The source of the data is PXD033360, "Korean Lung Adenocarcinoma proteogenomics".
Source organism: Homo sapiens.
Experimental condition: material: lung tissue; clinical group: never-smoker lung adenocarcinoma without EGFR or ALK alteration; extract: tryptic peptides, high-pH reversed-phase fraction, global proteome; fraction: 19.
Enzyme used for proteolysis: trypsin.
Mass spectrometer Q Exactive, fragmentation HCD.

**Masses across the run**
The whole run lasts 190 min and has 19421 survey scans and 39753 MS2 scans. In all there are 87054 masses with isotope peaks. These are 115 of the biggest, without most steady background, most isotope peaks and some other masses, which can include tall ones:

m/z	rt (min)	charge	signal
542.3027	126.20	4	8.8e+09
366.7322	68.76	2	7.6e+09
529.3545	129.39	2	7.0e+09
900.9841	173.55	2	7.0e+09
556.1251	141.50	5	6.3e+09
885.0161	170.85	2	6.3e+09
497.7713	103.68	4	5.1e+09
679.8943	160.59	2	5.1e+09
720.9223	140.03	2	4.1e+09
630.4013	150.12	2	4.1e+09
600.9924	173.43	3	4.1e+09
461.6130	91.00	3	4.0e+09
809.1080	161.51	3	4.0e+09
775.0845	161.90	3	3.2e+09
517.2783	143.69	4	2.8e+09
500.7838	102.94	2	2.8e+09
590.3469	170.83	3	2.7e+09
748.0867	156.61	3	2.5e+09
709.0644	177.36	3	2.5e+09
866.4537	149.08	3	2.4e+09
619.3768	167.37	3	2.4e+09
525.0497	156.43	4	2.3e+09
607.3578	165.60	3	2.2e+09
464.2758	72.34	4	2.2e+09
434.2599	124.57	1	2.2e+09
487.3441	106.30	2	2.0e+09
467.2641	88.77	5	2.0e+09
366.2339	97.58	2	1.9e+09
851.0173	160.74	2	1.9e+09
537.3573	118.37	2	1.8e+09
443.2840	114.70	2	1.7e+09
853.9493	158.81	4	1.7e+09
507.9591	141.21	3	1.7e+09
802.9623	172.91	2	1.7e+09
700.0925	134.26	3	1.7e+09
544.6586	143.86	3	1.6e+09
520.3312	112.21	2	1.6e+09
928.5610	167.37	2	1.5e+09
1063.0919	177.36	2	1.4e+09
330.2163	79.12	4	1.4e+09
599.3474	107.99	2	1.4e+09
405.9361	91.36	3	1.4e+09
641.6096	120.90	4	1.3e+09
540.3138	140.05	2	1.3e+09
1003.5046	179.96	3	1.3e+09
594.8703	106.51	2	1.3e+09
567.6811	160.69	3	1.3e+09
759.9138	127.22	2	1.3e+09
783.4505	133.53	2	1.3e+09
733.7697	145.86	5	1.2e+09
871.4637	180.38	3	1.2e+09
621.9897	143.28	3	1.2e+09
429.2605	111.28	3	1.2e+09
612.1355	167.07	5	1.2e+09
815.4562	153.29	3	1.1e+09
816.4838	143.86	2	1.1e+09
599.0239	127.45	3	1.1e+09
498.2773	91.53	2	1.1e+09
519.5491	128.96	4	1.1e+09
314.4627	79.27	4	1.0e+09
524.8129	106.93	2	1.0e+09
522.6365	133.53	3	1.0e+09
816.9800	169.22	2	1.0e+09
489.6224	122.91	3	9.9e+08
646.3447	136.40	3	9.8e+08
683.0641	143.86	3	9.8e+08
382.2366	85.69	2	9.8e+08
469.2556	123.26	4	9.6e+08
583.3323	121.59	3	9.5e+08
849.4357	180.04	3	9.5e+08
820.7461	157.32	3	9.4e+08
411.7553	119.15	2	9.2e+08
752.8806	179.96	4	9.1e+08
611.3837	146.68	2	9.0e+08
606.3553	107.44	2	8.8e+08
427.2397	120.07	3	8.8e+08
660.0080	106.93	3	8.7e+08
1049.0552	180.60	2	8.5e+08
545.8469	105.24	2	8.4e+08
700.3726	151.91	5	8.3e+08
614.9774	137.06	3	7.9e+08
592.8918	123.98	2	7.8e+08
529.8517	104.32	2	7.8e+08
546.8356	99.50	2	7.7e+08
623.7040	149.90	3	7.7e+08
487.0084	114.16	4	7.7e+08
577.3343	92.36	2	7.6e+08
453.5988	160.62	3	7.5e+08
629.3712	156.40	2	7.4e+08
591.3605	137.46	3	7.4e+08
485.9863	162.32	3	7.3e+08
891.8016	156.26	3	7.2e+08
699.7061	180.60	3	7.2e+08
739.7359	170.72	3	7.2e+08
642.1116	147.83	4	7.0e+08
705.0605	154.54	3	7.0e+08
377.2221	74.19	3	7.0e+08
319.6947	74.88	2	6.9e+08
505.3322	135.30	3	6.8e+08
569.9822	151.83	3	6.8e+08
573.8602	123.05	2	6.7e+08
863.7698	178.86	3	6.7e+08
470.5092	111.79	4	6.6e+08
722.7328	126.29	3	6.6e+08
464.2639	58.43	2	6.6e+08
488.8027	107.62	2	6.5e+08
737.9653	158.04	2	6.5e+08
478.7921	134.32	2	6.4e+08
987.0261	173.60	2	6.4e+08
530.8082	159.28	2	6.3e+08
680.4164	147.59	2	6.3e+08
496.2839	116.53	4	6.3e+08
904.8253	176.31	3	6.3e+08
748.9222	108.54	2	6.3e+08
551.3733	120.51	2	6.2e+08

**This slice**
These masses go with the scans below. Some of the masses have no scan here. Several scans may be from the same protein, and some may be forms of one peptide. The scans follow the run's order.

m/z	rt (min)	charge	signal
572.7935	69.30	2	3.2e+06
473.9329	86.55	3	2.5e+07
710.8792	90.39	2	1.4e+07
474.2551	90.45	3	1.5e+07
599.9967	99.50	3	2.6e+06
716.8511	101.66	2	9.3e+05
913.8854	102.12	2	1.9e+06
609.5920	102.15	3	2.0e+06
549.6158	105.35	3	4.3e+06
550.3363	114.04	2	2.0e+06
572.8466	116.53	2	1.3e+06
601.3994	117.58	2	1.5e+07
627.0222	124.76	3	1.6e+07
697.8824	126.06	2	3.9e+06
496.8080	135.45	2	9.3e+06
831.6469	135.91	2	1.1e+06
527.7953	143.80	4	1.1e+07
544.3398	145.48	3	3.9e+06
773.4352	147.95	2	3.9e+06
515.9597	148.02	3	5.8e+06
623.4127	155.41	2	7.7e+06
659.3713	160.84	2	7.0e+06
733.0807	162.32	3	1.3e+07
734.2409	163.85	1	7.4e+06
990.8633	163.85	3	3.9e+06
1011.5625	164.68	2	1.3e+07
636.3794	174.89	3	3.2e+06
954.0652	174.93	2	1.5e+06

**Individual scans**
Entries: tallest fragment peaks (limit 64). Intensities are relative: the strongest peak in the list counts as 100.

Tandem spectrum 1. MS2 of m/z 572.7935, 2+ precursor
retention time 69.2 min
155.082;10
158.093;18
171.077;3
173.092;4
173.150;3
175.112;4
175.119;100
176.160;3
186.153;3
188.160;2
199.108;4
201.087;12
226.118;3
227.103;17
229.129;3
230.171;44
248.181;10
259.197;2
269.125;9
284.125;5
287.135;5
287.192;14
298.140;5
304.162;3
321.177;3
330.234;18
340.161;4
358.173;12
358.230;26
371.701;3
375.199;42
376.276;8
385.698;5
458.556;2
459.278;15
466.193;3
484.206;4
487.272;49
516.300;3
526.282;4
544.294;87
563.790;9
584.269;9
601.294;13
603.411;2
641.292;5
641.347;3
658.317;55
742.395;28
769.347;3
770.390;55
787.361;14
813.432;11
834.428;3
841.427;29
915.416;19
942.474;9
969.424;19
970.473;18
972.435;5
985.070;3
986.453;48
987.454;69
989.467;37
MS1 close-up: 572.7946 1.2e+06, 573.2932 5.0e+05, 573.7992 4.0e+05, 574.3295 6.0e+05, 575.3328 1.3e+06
Peptide call: [TMT6plex]-GAEGPEAER
Assignment confidence: 99%
Interpreted peaks: [(155.082, "internal GP"), (158.093, "y1-NH3"), (173.092, "internal AE-CO"), (175.119, "y1"), (199.108, "internal PE-CO"), (201.087, "internal AE"), (227.103, "internal PE"), (230.171, "whole tag"), (259.197, "a1"), (284.125, "internal EGP"), (287.135, "y2-NH3"), (287.192, "b1"), (298.140, "internal PEA"), (304.162, "y2"), (330.234, "a2"), (358.173, "y3-NH3"), (358.230, "b2"), (375.199, "y3"), (459.278, "a3"), (487.272, "b3"), (516.300, "a4"), (526.282, "b4-H2O"), (544.294, "b4"), (563.790, "parent-H2O 2+"), (584.269, "y5-NH3"), (601.294, "y5"), (641.292, "y6-NH3"), (641.347, "b5"), (658.317, "y6"), (742.395, "a6"), (769.347, "y7-H2O"), (770.390, "b6"), (787.361, "y7"), (813.432, "a7"), (841.427, "b7"), (942.474, "a8"), (970.473, "b8")]

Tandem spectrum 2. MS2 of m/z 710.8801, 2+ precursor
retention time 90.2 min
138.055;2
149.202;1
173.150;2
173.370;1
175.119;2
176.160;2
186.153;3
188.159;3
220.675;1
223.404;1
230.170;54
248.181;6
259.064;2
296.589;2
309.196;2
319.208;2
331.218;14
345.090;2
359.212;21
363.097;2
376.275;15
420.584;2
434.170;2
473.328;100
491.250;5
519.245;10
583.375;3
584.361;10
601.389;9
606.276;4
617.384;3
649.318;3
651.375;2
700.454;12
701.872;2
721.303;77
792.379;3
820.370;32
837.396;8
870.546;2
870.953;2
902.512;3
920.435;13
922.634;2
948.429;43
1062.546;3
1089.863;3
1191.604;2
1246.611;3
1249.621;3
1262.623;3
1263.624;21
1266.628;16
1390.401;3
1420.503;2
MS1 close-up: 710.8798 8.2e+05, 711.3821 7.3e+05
Peptide call: [TMT6plex]-EC[Carbamidomethyl]SDVQPK[TMT6plex]
Assignment confidence: 99%
Interpreted peaks: [(230.170, "whole tag"), (331.218, "a1"), (359.212, "b1"), (363.097, "internal C[Carbamidomethyl]SD"), (376.275, "y1"), (473.328, "y2"), (491.250, "a2"), (519.245, "b2"), (583.375, "y3-H2O"), (584.361, "y3-NH3"), (601.389, "y3"), (606.276, "b3"), (700.454, "y4"), (701.872, "parent-H2O 2+"), (721.303, "b4"), (792.379, "a5"), (820.370, "b5"), (902.512, "y6"), (920.435, "a6"), (948.429, "b6"), (1062.546, "y7")]

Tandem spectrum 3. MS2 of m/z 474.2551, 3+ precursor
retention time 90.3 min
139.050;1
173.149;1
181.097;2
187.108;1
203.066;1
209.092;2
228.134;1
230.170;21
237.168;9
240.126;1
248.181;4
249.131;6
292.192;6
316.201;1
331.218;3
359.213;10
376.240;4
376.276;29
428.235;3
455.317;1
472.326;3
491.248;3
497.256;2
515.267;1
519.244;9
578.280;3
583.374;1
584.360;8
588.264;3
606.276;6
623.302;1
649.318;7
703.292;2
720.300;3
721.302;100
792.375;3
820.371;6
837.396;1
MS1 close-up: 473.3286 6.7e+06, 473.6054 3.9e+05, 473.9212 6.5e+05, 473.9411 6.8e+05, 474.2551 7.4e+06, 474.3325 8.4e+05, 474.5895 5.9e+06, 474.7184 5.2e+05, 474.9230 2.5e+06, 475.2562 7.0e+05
The same neutral mass as scan 2, in a different charge state and at about the same time. Recurring here: that scan's b1, b2, b3, b4, b5 and y1.
Peptide call: [TMT6plex]-EC[Carbamidomethyl]SDVQPK[TMT6plex]
Assignment confidence: 99%
Interpreted peaks: [(203.066, "internal SD"), (228.134, "internal VQ"), (230.170, "whole tag"), (237.168, "y2 2+"), (331.218, "a1"), (359.213, "b1"), (376.276, "y1"), (455.317, "y2-H2O"), (491.248, "a2"), (519.244, "b2"), (578.280, "a3"), (583.374, "y3-H2O"), (584.360, "y3-NH3"), (588.264, "b3-H2O"), (606.276, "b3"), (703.292, "b4-H2O"), (721.302, "b4"), (792.375, "a5"), (820.371, "b5")]

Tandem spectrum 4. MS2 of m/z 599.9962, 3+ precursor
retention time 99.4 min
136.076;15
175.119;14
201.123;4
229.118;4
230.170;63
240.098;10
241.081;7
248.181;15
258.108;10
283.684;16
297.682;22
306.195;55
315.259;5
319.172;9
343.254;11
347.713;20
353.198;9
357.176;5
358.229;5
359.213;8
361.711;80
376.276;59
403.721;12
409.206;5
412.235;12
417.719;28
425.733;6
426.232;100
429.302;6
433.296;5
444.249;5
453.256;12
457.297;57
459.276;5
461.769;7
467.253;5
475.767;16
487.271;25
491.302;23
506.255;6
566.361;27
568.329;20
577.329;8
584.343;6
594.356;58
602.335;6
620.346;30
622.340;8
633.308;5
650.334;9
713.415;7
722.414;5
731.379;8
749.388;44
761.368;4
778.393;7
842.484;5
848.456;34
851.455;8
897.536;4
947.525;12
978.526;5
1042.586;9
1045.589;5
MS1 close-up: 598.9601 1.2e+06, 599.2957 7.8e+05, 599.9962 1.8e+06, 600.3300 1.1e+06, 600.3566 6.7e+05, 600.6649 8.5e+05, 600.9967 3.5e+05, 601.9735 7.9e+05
Peptide call: [TMT6plex]-LNHQEVVEEDK[TMT6plex]
Assignment confidence: 99%
Interpreted peaks: [(201.123, "internal EV-CO"), (229.118, "internal EV"), (230.170, "whole tag"), (240.098, "internal QE-H2O"), (258.108, "internal QE"), (297.682, "b3 2+"), (315.259, "a1"), (343.254, "b1"), (353.198, "b4-NH3 2+"), (357.176, "internal QEV"), (361.711, "b4 2+"), (376.276, "y1"), (417.719, "b5-NH3 2+"), (426.232, "b5 2+"), (429.302, "a2"), (457.297, "b2"), (467.253, "b6-NH3 2+"), (475.767, "b6 2+"), (491.302, "y2"), (566.361, "a3"), (577.329, "b3-NH3"), (594.356, "b3"), (602.335, "y3-H2O"), (620.346, "y3"), (722.414, "b4"), (731.379, "y4-H2O"), (749.388, "y4"), (848.456, "y5"), (851.455, "b5"), (947.525, "y6")]

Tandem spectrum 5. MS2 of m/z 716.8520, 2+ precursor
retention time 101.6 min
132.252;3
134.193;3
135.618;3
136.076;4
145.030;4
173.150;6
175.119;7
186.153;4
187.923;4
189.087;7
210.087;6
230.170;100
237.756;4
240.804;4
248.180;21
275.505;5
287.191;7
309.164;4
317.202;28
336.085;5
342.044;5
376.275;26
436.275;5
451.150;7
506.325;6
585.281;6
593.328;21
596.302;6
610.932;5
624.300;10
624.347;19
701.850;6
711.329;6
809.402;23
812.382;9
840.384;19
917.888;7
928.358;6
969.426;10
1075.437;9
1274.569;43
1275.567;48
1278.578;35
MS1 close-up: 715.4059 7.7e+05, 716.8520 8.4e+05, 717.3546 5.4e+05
Peptide call: [TMT6plex]-SFC[Carbamidomethyl]SEGC[Carbamidomethyl]K[TMT6plex]
Assignment confidence: 98%
Interpreted peaks: [(230.170, "whole tag"), (317.202, "b1"), (376.275, "y1"), (436.275, "a2"), (593.328, "y3"), (596.302, "a3"), (624.300, "b3"), (711.329, "b4"), (809.402, "y5"), (812.382, "a5"), (840.384, "b5"), (969.426, "y6")]

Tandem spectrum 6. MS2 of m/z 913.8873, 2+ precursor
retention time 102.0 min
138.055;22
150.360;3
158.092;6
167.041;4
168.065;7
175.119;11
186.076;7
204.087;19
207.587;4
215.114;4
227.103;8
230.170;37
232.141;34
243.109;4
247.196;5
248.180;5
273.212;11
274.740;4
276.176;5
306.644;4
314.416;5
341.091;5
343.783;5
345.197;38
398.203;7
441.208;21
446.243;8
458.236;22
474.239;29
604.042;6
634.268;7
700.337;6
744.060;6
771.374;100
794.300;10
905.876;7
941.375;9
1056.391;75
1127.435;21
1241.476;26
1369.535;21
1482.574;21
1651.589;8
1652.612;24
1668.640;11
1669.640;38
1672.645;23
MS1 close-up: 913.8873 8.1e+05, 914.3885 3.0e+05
Peptide call: [TMT6plex]-DEC[Carbamidomethyl]C[Carbamidomethyl]FDANQPEGR
Assignment confidence: 99%
Interpreted peaks: [(158.092, "y1-NH3"), (175.119, "y1"), (215.114, "y2-NH3"), (227.103, "internal PE"), (230.170, "whole tag"), (232.141, "y2"), (243.109, "internal NQ"), (345.197, "b1"), (441.208, "y4-NH3"), (446.243, "a2"), (458.236, "y4"), (474.239, "b2"), (634.268, "b3"), (700.337, "y6"), (771.374, "y7"), (794.300, "b4"), (941.375, "b5"), (1056.391, "b6"), (1127.435, "b7"), (1241.476, "b8"), (1369.535, "b9"), (1482.574, "y12")]

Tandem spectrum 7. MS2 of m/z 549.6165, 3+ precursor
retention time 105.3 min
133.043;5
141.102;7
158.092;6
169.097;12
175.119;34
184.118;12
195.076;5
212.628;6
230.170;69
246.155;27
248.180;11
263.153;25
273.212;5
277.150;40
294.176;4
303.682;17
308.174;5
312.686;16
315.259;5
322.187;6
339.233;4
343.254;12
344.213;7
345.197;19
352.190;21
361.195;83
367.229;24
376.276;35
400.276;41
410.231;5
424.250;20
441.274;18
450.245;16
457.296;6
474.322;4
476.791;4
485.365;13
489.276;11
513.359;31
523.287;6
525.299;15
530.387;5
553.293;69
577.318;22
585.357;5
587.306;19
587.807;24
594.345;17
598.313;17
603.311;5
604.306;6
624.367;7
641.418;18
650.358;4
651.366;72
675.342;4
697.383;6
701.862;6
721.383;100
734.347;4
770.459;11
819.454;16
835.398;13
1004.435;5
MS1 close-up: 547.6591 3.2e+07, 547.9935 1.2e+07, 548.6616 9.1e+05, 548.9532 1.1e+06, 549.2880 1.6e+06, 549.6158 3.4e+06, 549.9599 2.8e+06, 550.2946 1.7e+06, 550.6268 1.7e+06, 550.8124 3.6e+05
Peptide call: [TMT6plex]-IGIQEC[Carbamidomethyl]Q[Deamidated]HQFR selected as M+1
Assignment confidence: 35%
Runners-up: [TMT6plex]-IGIQEC[Carbamidomethyl]QHQFR selected as M+2 (25%); [TMT6plex]-LGIQEC[Carbamidomethyl]QHQFR selected as M+2 (25%)
Interpreted peaks for the first candidate: [(133.043, "imm C(cam)"), (158.092, "y1-NH3"), (175.119, "y1"), (230.170, "whole tag"), (315.259, "a1"), (322.187, "y2"), (343.254, "b1"), (400.276, "b2"), (450.245, "y3"), (485.365, "a3"), (513.359, "b3"), (587.306, "y4"), (641.418, "b4"), (770.459, "b5")]

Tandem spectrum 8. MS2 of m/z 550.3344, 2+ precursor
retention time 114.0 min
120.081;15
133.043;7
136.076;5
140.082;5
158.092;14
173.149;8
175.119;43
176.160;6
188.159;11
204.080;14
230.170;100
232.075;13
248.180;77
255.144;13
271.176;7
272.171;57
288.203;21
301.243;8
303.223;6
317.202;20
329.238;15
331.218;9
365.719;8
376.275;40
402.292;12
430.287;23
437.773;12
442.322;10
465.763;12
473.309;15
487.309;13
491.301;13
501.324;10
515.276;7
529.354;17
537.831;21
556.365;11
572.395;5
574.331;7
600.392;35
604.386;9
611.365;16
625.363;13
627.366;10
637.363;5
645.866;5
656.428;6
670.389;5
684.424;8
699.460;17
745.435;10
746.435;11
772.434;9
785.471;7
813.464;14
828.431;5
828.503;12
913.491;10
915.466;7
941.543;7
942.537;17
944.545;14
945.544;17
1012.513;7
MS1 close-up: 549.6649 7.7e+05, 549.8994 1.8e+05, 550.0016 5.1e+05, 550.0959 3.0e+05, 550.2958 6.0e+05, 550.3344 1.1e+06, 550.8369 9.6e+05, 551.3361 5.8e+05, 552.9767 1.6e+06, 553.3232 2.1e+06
Peptide call: [TMT6plex]-SIVAVEPR
Assignment confidence: 90%
Interpreted peaks: [(158.092, "y1-NH3"), (175.119, "y1"), (230.170, "whole tag"), (255.144, "y2-NH3"), (272.171, "y2"), (317.202, "b1"), (402.292, "a2"), (430.287, "b2"), (529.354, "b3"), (572.395, "a4"), (600.392, "b4"), (670.389, "y6"), (699.460, "b5"), (828.503, "b6")]

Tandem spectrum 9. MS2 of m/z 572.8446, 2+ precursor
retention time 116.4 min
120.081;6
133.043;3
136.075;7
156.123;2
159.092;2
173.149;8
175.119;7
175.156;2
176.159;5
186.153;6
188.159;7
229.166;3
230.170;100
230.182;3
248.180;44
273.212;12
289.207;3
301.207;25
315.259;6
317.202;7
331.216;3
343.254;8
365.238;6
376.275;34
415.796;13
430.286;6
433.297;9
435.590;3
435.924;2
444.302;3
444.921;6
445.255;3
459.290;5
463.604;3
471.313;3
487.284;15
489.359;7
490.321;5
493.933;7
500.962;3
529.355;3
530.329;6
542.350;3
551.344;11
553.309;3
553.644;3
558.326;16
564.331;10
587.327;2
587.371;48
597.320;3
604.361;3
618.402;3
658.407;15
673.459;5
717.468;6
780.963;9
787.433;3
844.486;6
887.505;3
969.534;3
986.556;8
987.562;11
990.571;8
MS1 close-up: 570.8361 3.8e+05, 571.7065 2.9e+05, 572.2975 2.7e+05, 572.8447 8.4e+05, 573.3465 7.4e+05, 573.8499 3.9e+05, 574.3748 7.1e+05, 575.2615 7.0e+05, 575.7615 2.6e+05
Peptide call: [TMT6plex]-AWAPGGK[TMT6plex]
Assignment confidence: 99%
Interpreted peaks: [(159.092, "imm W"), (230.170, "whole tag"), (273.212, "a1"), (301.207, "b1"), (376.275, "y1"), (433.297, "y2"), (459.290, "a2"), (487.284, "b2"), (490.321, "y3"), (530.329, "a3"), (558.326, "b3"), (564.331, "parent-NH3 2+"), (587.371, "y4"), (658.407, "y5"), (844.486, "y6")]

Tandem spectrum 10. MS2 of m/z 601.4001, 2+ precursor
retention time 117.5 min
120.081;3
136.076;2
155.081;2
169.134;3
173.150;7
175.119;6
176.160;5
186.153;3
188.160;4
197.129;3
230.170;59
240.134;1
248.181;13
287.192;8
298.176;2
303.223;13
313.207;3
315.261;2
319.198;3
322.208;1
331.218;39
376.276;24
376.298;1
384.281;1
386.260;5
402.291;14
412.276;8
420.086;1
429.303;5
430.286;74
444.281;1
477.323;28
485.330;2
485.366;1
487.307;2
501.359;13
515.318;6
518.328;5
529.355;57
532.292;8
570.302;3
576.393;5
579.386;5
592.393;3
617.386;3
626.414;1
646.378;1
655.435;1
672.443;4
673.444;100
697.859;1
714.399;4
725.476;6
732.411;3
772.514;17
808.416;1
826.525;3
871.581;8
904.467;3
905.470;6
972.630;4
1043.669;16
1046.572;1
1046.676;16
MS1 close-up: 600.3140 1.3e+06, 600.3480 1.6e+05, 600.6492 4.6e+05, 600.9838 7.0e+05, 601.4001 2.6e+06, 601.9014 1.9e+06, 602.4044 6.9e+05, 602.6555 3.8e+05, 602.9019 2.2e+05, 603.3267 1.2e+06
Peptide call: [TMT6plex]-TVVPVTK[TMT6plex]
Assignment confidence: 99%
Interpreted peaks: [(169.134, "internal VP-CO"), (197.129, "internal VP"), (230.170, "whole tag"), (298.176, "internal PVT"), (303.223, "a1"), (331.218, "b1"), (376.276, "y1"), (402.291, "a2"), (412.276, "b2-H2O"), (430.286, "b2"), (477.323, "y2"), (501.359, "a3"), (529.355, "b3"), (576.393, "y3"), (592.393, "parent-H2O 2+"), (626.414, "b4"), (655.435, "y4-H2O"), (673.444, "y4"), (725.476, "b5"), (772.514, "y5"), (826.525, "b6"), (871.581, "y6")]

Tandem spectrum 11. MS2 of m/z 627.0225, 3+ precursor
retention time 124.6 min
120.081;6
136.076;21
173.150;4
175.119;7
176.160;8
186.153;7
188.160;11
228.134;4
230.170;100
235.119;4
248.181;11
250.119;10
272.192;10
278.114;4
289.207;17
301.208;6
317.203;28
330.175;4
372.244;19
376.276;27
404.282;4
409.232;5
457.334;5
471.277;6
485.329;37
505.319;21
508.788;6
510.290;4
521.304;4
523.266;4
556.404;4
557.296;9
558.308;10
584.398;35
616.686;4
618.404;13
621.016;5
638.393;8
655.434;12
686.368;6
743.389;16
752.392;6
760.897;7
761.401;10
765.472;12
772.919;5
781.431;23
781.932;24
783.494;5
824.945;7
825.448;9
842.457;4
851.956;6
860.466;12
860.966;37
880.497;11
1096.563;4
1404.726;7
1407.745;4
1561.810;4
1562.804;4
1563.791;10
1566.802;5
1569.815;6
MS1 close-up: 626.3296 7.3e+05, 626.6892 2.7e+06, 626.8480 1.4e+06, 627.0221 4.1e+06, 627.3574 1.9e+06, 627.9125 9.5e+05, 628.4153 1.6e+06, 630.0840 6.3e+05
Peptide call: [TMT6plex]-SPGSQGVRDFIEK[TMT6plex] selected as M+1
Assignment confidence: 99%
Interpreted peaks: [(120.081, "imm F"), (230.170, "whole tag"), (289.207, "a1"), (317.203, "b1"), (376.276, "y1"), (471.277, "b3"), (505.319, "y2"), (510.290, "y6-NH3 2+"), (557.296, "b9 2+"), (558.308, "b4"), (618.404, "y3"), (621.016, "parent-NH3 3+"), (686.368, "b5"), (743.389, "b6"), (765.472, "y4"), (772.919, "y12-NH3 2+"), (781.431, "y12 2+"), (781.932, "y12 2+ isotope"), (842.457, "b7"), (880.497, "y5"), (1096.563, "b9-NH3")]

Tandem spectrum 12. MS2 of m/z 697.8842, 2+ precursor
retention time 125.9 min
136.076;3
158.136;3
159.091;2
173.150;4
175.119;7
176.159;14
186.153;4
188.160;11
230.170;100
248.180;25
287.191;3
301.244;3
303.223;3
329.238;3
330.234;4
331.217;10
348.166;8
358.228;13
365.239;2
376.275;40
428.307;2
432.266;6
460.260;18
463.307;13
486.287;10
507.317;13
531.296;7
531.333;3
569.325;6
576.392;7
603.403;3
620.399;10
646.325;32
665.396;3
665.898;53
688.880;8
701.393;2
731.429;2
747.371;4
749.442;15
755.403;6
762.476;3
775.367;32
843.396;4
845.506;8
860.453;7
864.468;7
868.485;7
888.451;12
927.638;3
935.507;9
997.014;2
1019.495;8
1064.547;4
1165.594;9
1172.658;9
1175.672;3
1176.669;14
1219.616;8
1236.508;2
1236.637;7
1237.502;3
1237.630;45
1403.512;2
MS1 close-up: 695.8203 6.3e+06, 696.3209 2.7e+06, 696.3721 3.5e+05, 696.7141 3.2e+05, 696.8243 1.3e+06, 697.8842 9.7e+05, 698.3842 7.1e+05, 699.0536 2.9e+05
Peptide call: [TMT6plex]-TEADELMK[TMT6plex]
Assignment confidence: 99%
Interpreted peaks: [(230.170, "whole tag"), (303.223, "a1"), (331.217, "b1"), (376.275, "y1"), (432.266, "a2"), (460.260, "b2"), (507.317, "y2"), (531.296, "b3"), (620.399, "y3"), (646.325, "b4"), (688.880, "parent-H2O 2+"), (731.429, "y4-H2O"), (747.371, "a5"), (749.442, "y4"), (775.367, "b5"), (860.453, "a6"), (864.468, "y5"), (888.451, "b6"), (935.507, "y6"), (1019.495, "b7"), (1064.547, "y7")]

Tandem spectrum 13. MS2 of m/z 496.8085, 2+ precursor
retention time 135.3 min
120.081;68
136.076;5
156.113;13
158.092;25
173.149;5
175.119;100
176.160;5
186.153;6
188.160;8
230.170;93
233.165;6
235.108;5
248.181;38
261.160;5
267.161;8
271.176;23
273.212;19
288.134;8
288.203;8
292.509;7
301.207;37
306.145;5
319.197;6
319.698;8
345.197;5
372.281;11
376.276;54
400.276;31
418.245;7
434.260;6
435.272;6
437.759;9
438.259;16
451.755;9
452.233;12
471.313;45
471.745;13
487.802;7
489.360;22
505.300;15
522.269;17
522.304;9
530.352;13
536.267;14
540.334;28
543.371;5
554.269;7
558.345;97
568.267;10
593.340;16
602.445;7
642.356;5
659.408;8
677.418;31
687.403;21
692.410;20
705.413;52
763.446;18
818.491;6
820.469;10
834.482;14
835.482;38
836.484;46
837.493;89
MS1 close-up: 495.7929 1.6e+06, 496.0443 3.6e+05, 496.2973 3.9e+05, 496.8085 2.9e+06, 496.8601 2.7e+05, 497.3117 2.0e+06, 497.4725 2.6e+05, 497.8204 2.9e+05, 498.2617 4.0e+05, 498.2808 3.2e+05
Peptide call: [TMT6plex]-AVASFLR
Assignment confidence: 99%
Interpreted peaks: [(120.081, "imm F"), (158.092, "y1-NH3"), (175.119, "y1"), (230.170, "whole tag"), (233.165, "internal FL-CO"), (235.108, "internal SF"), (261.160, "internal FL"), (271.176, "y2-NH3"), (273.212, "a1"), (288.134, "internal ASF-H2O"), (288.203, "y2"), (301.207, "b1"), (306.145, "internal ASF"), (372.281, "a2"), (400.276, "b2"), (418.245, "y3-NH3"), (435.272, "y3"), (471.313, "b3"), (487.802, "parent-H2O 2+"), (522.304, "y4"), (530.352, "a4"), (540.334, "b4-H2O"), (558.345, "b4"), (593.340, "y5"), (677.418, "a5"), (687.403, "b5-H2O"), (692.410, "y6"), (705.413, "b5"), (818.491, "b6")]

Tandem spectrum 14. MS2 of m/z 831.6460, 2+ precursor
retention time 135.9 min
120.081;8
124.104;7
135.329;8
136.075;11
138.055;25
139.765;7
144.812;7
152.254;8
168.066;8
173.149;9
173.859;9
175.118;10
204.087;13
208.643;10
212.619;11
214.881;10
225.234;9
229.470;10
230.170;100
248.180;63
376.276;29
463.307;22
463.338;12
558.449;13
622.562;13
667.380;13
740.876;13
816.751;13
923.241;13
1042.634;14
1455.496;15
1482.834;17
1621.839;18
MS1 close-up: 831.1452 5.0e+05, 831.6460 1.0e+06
Peptide call: no peptide assigned

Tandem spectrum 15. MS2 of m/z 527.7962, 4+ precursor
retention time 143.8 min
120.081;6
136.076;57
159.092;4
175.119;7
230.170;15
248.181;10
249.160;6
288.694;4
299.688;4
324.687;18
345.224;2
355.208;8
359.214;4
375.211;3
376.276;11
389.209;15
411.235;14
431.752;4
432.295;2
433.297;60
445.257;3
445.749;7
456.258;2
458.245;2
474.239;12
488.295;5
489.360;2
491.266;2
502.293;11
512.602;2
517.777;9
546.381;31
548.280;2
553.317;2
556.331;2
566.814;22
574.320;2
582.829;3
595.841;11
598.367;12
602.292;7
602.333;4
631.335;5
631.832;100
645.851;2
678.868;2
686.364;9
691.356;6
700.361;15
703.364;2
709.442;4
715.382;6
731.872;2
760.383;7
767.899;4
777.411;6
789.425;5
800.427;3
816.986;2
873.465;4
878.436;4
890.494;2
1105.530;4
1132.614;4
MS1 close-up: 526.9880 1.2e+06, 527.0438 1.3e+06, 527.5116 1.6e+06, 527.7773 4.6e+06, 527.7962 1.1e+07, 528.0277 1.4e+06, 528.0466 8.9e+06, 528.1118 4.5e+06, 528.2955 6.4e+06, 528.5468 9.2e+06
Peptide call: [TMT6plex]-EDQIYRIDHYLGK[TMT6plex]
Assignment confidence: 99%
Interpreted peaks: [(136.076, "imm Y"), (230.170, "whole tag"), (359.214, "b1"), (376.276, "y1"), (433.297, "y2"), (474.239, "b2"), (517.777, "b6 2+"), (546.381, "y3"), (548.280, "internal YRID"), (574.320, "b7 2+"), (602.292, "b3"), (631.832, "b8 2+"), (691.356, "b9-H2O 2+"), (700.361, "b9 2+"), (709.442, "y4"), (715.382, "b4")]

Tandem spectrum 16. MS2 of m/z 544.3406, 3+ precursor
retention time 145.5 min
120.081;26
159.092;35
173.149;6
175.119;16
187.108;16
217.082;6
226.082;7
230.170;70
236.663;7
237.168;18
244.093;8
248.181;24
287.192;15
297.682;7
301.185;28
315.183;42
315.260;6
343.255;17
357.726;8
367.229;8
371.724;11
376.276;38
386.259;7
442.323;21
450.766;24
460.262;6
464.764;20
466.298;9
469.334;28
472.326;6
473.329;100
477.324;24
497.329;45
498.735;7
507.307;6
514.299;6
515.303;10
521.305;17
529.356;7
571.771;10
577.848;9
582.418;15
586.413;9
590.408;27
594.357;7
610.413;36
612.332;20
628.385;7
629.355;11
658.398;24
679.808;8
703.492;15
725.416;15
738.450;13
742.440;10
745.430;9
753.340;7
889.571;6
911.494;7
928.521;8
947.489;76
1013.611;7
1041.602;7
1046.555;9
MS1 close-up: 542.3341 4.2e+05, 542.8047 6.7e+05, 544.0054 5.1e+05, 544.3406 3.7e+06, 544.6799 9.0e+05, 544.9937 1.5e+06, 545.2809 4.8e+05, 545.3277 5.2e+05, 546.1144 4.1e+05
Peptide call: [TMT6plex]-RNEIWLLK[TMT6plex]T
Assignment confidence: 99%
Interpreted peaks: [(159.092, "imm W"), (230.170, "whole tag"), (287.192, "y3-NH3 2+"), (315.183, "b3 2+"), (371.724, "b4 2+"), (464.764, "b5 2+"), (477.324, "y2"), (521.305, "b6 2+"), (577.848, "b7 2+"), (590.408, "y3"), (612.332, "b3-NH3"), (629.355, "b3"), (703.492, "y4"), (725.416, "b4-NH3"), (742.440, "b4"), (889.571, "y5"), (911.494, "b5-NH3"), (928.521, "b5"), (1013.611, "a6"), (1041.602, "b6")]

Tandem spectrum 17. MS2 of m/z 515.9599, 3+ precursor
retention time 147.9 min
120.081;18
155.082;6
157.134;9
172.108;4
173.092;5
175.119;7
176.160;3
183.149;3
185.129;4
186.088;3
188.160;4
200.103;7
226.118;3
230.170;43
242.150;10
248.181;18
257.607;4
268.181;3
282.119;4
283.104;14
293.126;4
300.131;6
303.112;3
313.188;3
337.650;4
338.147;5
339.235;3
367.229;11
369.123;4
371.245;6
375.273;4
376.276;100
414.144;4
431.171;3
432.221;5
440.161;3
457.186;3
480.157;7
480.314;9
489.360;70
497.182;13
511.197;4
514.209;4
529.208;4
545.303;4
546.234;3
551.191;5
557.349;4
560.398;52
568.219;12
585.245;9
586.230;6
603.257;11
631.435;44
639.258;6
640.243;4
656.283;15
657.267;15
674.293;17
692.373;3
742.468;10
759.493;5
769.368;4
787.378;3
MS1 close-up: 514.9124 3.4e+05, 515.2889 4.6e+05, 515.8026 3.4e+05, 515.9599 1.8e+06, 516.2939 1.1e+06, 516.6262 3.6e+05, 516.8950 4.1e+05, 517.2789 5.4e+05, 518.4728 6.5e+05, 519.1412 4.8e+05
Peptide call: QGNMTAALQAALK[TMT6plex]
Assignment confidence: 99%
Interpreted peaks: [(155.082, "internal TA-H2O"), (157.134, "internal AL-CO"), (172.108, "internal QA-CO"), (173.092, "internal TA"), (185.129, "internal AL"), (186.088, "b2"), (200.103, "internal QA"), (230.170, "whole tag"), (242.150, "internal LQ"), (282.119, "b3-H2O"), (283.104, "b3-NH3"), (300.131, "b3"), (303.112, "internal GNM"), (313.188, "internal ALQ"), (376.276, "y1"), (414.144, "b4-NH3"), (431.171, "b4"), (489.360, "y2"), (514.209, "b5-H2O"), (560.398, "y3"), (585.245, "b6-H2O"), (586.230, "b6-NH3"), (603.257, "b6"), (631.435, "y4"), (656.283, "b7-H2O"), (657.267, "b7-NH3"), (674.293, "b7"), (742.468, "y5-NH3"), (759.493, "y5"), (769.368, "b8-H2O"), (787.378, "b8")]

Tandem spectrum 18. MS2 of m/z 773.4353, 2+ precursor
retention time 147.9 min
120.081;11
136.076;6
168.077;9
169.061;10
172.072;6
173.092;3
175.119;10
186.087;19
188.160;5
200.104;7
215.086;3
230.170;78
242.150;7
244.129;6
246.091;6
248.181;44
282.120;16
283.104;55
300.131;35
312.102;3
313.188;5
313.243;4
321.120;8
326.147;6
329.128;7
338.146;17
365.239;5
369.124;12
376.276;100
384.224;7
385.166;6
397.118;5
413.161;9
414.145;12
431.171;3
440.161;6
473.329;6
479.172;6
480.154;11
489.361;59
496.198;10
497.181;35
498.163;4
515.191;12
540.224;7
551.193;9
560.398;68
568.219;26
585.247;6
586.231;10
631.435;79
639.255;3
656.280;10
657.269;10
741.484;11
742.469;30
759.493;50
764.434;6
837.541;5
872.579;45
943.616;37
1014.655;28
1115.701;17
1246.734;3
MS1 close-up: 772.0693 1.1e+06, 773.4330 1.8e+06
The same neutral mass as scan 17, at another charge and at about the same time. Recurring here: that scan's b2, b3, b4, y1, y2, y3, y4 and y5.
Peptide call: QGNMTAALQAALK[TMT6plex]
Assignment confidence: 99%
Interpreted peaks: [(168.077, "b2-H2O"), (169.061, "b2-NH3"), (172.072, "internal GN"), (173.092, "internal TA"), (186.087, "b2"), (200.104, "internal QA"), (230.170, "whole tag"), (242.150, "internal LQ"), (244.129, "internal TAA"), (246.091, "internal NM"), (282.120, "b3-H2O"), (283.104, "b3-NH3"), (300.131, "b3"), (313.188, "internal ALQ"), (376.276, "y1"), (384.224, "internal AALQ"), (413.161, "b4-H2O"), (414.145, "b4-NH3"), (431.171, "b4"), (489.361, "y2"), (515.191, "b5-NH3"), (560.398, "y3"), (585.247, "b6-H2O"), (586.231, "b6-NH3"), (631.435, "y4"), (656.280, "b7-H2O"), (657.269, "b7-NH3"), (742.469, "y5-NH3"), (759.493, "y5"), (764.434, "parent-H2O 2+"), (872.579, "y6"), (943.616, "y7"), (1014.655, "y8"), (1115.701, "y9"), (1246.734, "y10")]

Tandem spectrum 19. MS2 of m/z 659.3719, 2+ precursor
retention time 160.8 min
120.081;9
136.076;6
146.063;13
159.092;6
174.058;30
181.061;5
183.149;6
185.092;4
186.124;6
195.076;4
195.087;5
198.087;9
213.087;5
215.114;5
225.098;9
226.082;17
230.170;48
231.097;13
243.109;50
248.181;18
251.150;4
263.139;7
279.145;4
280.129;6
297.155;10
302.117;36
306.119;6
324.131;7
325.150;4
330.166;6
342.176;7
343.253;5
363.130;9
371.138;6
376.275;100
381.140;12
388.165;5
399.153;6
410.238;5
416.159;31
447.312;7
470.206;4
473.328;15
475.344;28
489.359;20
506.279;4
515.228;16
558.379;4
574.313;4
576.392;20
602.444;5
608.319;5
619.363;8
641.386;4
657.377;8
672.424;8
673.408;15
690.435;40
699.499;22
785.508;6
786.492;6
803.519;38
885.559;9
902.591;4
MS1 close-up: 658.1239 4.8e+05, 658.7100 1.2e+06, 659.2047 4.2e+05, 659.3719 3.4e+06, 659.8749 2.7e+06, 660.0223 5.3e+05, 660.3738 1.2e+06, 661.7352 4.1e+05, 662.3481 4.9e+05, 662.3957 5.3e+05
Peptide call: [Acetyl]-MQNVINTVK[TMT6plex]
Assignment confidence: 99%
Interpreted peaks: [(146.063, "a1"), (174.058, "b1"), (215.114, "internal QN-CO"), (230.170, "whole tag"), (243.109, "internal QN"), (302.117, "b2"), (342.176, "internal QNV"), (376.275, "y1"), (388.165, "a3"), (416.159, "b3"), (475.344, "y2"), (515.228, "b4"), (558.379, "y3-H2O"), (576.392, "y3"), (672.424, "y4-H2O"), (673.408, "y4-NH3"), (690.435, "y4"), (785.508, "y5-H2O"), (786.492, "y5-NH3"), (803.519, "y5"), (885.559, "y6-NH3"), (902.591, "y6")]

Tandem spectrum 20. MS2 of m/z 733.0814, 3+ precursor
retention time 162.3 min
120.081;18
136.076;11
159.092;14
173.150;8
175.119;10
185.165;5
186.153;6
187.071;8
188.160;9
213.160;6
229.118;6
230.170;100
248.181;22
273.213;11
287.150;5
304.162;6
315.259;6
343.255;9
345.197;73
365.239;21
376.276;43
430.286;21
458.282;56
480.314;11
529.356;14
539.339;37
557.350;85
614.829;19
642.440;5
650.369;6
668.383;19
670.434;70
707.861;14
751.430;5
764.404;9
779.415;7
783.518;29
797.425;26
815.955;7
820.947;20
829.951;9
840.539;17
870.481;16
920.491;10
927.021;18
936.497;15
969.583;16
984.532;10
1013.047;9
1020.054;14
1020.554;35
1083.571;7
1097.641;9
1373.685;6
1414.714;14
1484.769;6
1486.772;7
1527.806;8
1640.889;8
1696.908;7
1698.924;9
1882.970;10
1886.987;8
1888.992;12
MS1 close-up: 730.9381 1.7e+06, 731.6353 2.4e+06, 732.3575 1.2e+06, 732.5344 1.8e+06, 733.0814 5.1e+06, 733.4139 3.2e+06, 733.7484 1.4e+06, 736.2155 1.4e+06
Peptide call: [TMT6plex]-DLVLLGEQFREEYK[TMT6plex]
Assignment confidence: 99%
Interpreted peaks: [(120.081, "imm F"), (136.076, "imm Y"), (185.165, "internal LV-CO"), (187.071, "internal GE"), (213.160, "internal LV"), (230.170, "whole tag"), (345.197, "b1"), (376.276, "y1"), (430.286, "a2"), (458.282, "b2"), (529.356, "a3"), (539.339, "y2"), (557.350, "b3"), (614.829, "y7 2+"), (642.440, "a4"), (650.369, "y3-H2O"), (668.383, "y3"), (670.434, "b4"), (707.861, "y9 2+"), (764.404, "y10 2+"), (779.415, "y4-H2O"), (783.518, "b5"), (797.425, "y4"), (820.947, "y11 2+"), (829.951, "b12 2+"), (840.539, "b6"), (870.481, "y12 2+"), (927.021, "y13 2+"), (936.497, "y5-NH3"), (969.583, "b7"), (1083.571, "y6-NH3"), (1097.641, "b8"), (1414.714, "y9"), (1527.806, "y10"), (1640.889, "y11")]

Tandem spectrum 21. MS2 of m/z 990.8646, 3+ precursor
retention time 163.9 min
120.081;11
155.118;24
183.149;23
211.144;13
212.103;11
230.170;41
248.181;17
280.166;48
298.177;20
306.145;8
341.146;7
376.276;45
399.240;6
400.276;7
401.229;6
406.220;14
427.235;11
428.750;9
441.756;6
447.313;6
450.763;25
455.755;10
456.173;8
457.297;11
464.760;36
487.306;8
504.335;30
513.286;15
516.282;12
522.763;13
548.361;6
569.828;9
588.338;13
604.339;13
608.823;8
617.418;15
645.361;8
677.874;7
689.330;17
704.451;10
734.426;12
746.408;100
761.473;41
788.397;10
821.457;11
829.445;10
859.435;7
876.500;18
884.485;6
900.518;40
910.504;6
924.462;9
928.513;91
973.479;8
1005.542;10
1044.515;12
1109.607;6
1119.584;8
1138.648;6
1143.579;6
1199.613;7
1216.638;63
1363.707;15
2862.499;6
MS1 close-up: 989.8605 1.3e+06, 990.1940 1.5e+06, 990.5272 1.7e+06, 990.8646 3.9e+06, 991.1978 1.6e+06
Peptide call: [TMT6plex]-GIGMGMTVP[Oxidation]ISFAVFPNEDGSLQK[TMT6plex] selected as M+1
Assignment confidence: 45%
Runners-up: [TMT6plex]-GIGMGM[Oxidation]TVPISFAVFPNEDGSLQK[TMT6plex] selected as M+1 (40%)
Too few site-determining ions to place the modification firmly.
Interpreted peaks for the first candidate: [(120.081, "imm F"), (230.170, "whole tag"), (306.145, "internal SFA"), (341.146, "internal PNE"), (376.276, "y1"), (400.276, "b2"), (456.173, "internal PNED"), (457.297, "b3"), (487.306, "y2-NH3"), (504.335, "y2"), (588.338, "b4"), (608.823, "y9 2+"), (617.418, "y3"), (645.361, "b5"), (704.451, "y4"), (761.473, "y5"), (859.435, "b7-H2O"), (876.500, "y6"), (1005.542, "y7"), (1119.584, "y8"), (1199.613, "y9-NH3"), (1216.638, "y9"), (1363.707, "y10")]

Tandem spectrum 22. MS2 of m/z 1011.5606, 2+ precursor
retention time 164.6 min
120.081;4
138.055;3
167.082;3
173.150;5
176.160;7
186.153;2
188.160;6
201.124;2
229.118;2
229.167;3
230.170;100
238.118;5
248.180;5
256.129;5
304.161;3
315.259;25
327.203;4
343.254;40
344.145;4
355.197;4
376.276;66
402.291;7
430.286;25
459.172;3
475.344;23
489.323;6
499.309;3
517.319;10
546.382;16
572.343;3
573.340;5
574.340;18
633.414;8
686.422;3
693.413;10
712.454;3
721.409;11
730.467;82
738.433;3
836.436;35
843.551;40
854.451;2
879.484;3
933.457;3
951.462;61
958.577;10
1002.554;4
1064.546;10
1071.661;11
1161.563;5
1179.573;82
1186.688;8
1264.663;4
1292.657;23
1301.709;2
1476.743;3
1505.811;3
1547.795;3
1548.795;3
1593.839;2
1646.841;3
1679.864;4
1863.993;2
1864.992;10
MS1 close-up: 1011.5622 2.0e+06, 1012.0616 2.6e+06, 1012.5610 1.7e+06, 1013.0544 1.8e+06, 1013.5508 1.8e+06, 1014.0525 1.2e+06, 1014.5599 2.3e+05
Peptide call: [TMT6plex]-LSSGFDDIDLPSAVK[TMT6plex]
Assignment confidence: 99%
Interpreted peaks: [(120.081, "imm F"), (201.124, "internal DI-CO"), (229.118, "internal DI"), (230.170, "whole tag"), (238.118, "internal PSA-H2O"), (256.129, "internal PSA"), (315.259, "a1"), (343.254, "b1"), (344.145, "internal DDI"), (355.197, "internal PSAV"), (376.276, "y1"), (402.291, "a2"), (430.286, "b2"), (459.172, "internal DDID"), (475.344, "y2"), (489.323, "a3"), (499.309, "b3-H2O"), (517.319, "b3"), (546.382, "y3"), (574.340, "b4"), (633.414, "y4"), (693.413, "a5"), (712.454, "y5-H2O"), (721.409, "b5"), (730.467, "y5"), (836.436, "b6"), (843.551, "y6"), (933.457, "b7-H2O"), (951.462, "b7"), (958.577, "y7"), (1002.554, "parent-H2O 2+"), (1064.546, "b8"), (1071.661, "y8"), (1161.563, "b9-H2O"), (1179.573, "b9"), (1186.688, "y9"), (1264.663, "a10"), (1292.657, "b10"), (1301.709, "y10"), (1476.743, "b12"), (1505.811, "y12"), (1646.841, "b14"), (1679.864, "y14")]

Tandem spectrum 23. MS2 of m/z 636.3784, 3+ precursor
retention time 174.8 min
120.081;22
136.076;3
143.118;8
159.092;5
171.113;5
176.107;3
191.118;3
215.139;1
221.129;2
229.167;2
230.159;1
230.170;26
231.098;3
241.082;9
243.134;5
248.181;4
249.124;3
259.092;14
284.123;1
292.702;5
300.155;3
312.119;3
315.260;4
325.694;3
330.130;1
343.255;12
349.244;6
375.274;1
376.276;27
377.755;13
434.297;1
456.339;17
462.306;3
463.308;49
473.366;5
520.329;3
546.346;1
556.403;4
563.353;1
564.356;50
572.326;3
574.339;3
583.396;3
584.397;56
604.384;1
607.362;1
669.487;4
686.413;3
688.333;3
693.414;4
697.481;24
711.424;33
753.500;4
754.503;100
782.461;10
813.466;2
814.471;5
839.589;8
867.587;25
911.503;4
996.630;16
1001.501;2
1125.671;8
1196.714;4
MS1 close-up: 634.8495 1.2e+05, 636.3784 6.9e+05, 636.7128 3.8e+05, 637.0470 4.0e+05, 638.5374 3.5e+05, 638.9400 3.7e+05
Peptide call: [TMT6plex]-LLQLGIEEAFTSK[TMT6plex]
Assignment confidence: 99%
Interpreted peaks: [(120.081, "imm F"), (143.118, "internal LG-CO"), (171.113, "internal LG"), (215.139, "internal IE-CO"), (221.129, "internal FT-CO"), (230.170, "whole tag"), (231.098, "internal EE-CO"), (241.082, "internal EE-H2O"), (243.134, "internal IE"), (249.124, "internal FT"), (259.092, "internal EE"), (300.155, "internal GIE"), (312.119, "internal EEA-H2O"), (315.260, "a1"), (330.130, "internal EEA"), (343.255, "b1"), (376.276, "y1"), (456.339, "b2"), (463.308, "y2"), (546.346, "y3-H2O"), (556.403, "a3"), (564.356, "y3"), (584.397, "b3"), (669.487, "a4"), (693.414, "y4-H2O"), (697.481, "b4"), (711.424, "y4"), (754.503, "b5"), (782.461, "y5"), (839.589, "a6"), (867.587, "b6"), (911.503, "y6"), (996.630, "b7"), (1125.671, "b8"), (1196.714, "b9")]

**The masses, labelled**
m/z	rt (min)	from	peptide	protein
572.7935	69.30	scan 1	[TMT6plex]-GAEGPEAER	PKP3
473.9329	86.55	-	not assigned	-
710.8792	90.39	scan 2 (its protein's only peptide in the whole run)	[TMT6plex]-EC[Carbamidomethyl]SDVQPK[TMT6plex]	NDUFA2 (rests on one peptide)
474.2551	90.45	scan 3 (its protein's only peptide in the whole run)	[TMT6plex]-EC[Carbamidomethyl]SDVQPK[TMT6plex]	NDUFA2 (rests on one peptide)
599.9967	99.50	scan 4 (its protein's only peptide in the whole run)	[TMT6plex]-LNHQEVVEEDK[TMT6plex]	SYF2 (rests on one peptide)
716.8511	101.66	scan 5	[TMT6plex]-SFC[Carbamidomethyl]SEGC[Carbamidomethyl]K[TMT6plex]	ZMYM4
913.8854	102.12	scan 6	[TMT6plex]-DEC[Carbamidomethyl]C[Carbamidomethyl]FDANQPEGR	ADAM10
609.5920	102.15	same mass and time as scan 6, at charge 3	[TMT6plex]-DEC[Carbamidomethyl]C[Carbamidomethyl]FDANQPEGR	ADAM10
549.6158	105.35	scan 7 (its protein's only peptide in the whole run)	[TMT6plex]-IGIQEC[Carbamidomethyl]Q[Deamidated]HQFR selected as M+1 (I or L uncertain)	WNT3A (or a close relative) (rests on one peptide)
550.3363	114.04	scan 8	[TMT6plex]-SIVAVEPR	ZMYM4
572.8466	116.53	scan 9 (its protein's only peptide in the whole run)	[TMT6plex]-AWAPGGK[TMT6plex]	MAST4 (rests on one peptide)
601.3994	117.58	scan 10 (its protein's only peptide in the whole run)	[TMT6plex]-TVVPVTK[TMT6plex]	CRYM (rests on one peptide)
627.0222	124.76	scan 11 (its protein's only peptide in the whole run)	[TMT6plex]-SPGSQGVRDFIEK[TMT6plex] selected as M+1	NDUFA2 (rests on one peptide)
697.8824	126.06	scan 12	[TMT6plex]-TEADELMK[TMT6plex]	G6PD
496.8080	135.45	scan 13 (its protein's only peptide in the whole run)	[TMT6plex]-AVASFLR	CPB2 (rests on one peptide)
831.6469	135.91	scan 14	not assigned	-
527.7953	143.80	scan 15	[TMT6plex]-EDQIYRIDHYLGK[TMT6plex]	G6PD
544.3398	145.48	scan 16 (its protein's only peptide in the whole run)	[TMT6plex]-RNEIWLLK[TMT6plex]T	HEBP1 (rests on one peptide)
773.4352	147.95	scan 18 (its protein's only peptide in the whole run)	QGNMTAALQAALK[TMT6plex]	ARPC5 (rests on one peptide)
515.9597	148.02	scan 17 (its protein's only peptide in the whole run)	QGNMTAALQAALK[TMT6plex]	ARPC5 (rests on one peptide)
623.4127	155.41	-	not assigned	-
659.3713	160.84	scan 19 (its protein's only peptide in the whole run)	[Acetyl]-MQNVINTVK[TMT6plex]	ATG3 (rests on one peptide)
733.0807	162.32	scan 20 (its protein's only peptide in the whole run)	[TMT6plex]-DLVLLGEQFREEYK[TMT6plex]	GUCY1B1 (rests on one peptide)
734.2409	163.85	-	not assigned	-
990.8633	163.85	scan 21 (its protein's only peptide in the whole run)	[TMT6plex]-GIGMGMTVP[Oxidation]ISFAVFPNEDGSLQK[TMT6plex] selected as M+1 (site uncertain)	HEBP1 (rests on one peptide)
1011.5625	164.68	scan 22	[TMT6plex]-LSSGFDDIDLPSAVK[TMT6plex]	PKP3
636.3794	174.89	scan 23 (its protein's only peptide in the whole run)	[TMT6plex]-LLQLGIEEAFTSK[TMT6plex]	SERPINA3 (rests on one peptide)
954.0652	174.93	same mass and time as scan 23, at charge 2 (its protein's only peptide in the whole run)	[TMT6plex]-LLQLGIEEAFTSK[TMT6plex]	SERPINA3 (rests on one peptide)

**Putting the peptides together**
- Scans 1 and 22: 2 peptides of Plakophilin-3 (PKP3, Q9Y446). These scans cover residues 32-40 and 312-326 of its 797 residues.
- Scans 2, 3 and 11: 2 peptides of NADH dehydrogenase [ubiquinone] 1 alpha subcomplex subunit 2 (NDUFA2, O43678). These scans cover residues 27-39 and 57-64 of its 99 residues.
- Scans 5 and 8: 2 peptides of Zinc finger MYM-type protein 4 (ZMYM4, Q5VZL5). These scans cover residues 750-757 and 1181-1188 of its 1548 residues.
- Scans 12 and 15: 2 peptides of Glucose-6-phosphate 1-dehydrogenase (G6PD, P11413). These scans cover residues 193-205 and 490-497 of its 515 residues.
- Scans 16 and 21: 2 peptides of Heme-binding protein 1 (HEBP1, Q9NRV9). These scans cover residues 73-96 and 181-189 of its 189 residues.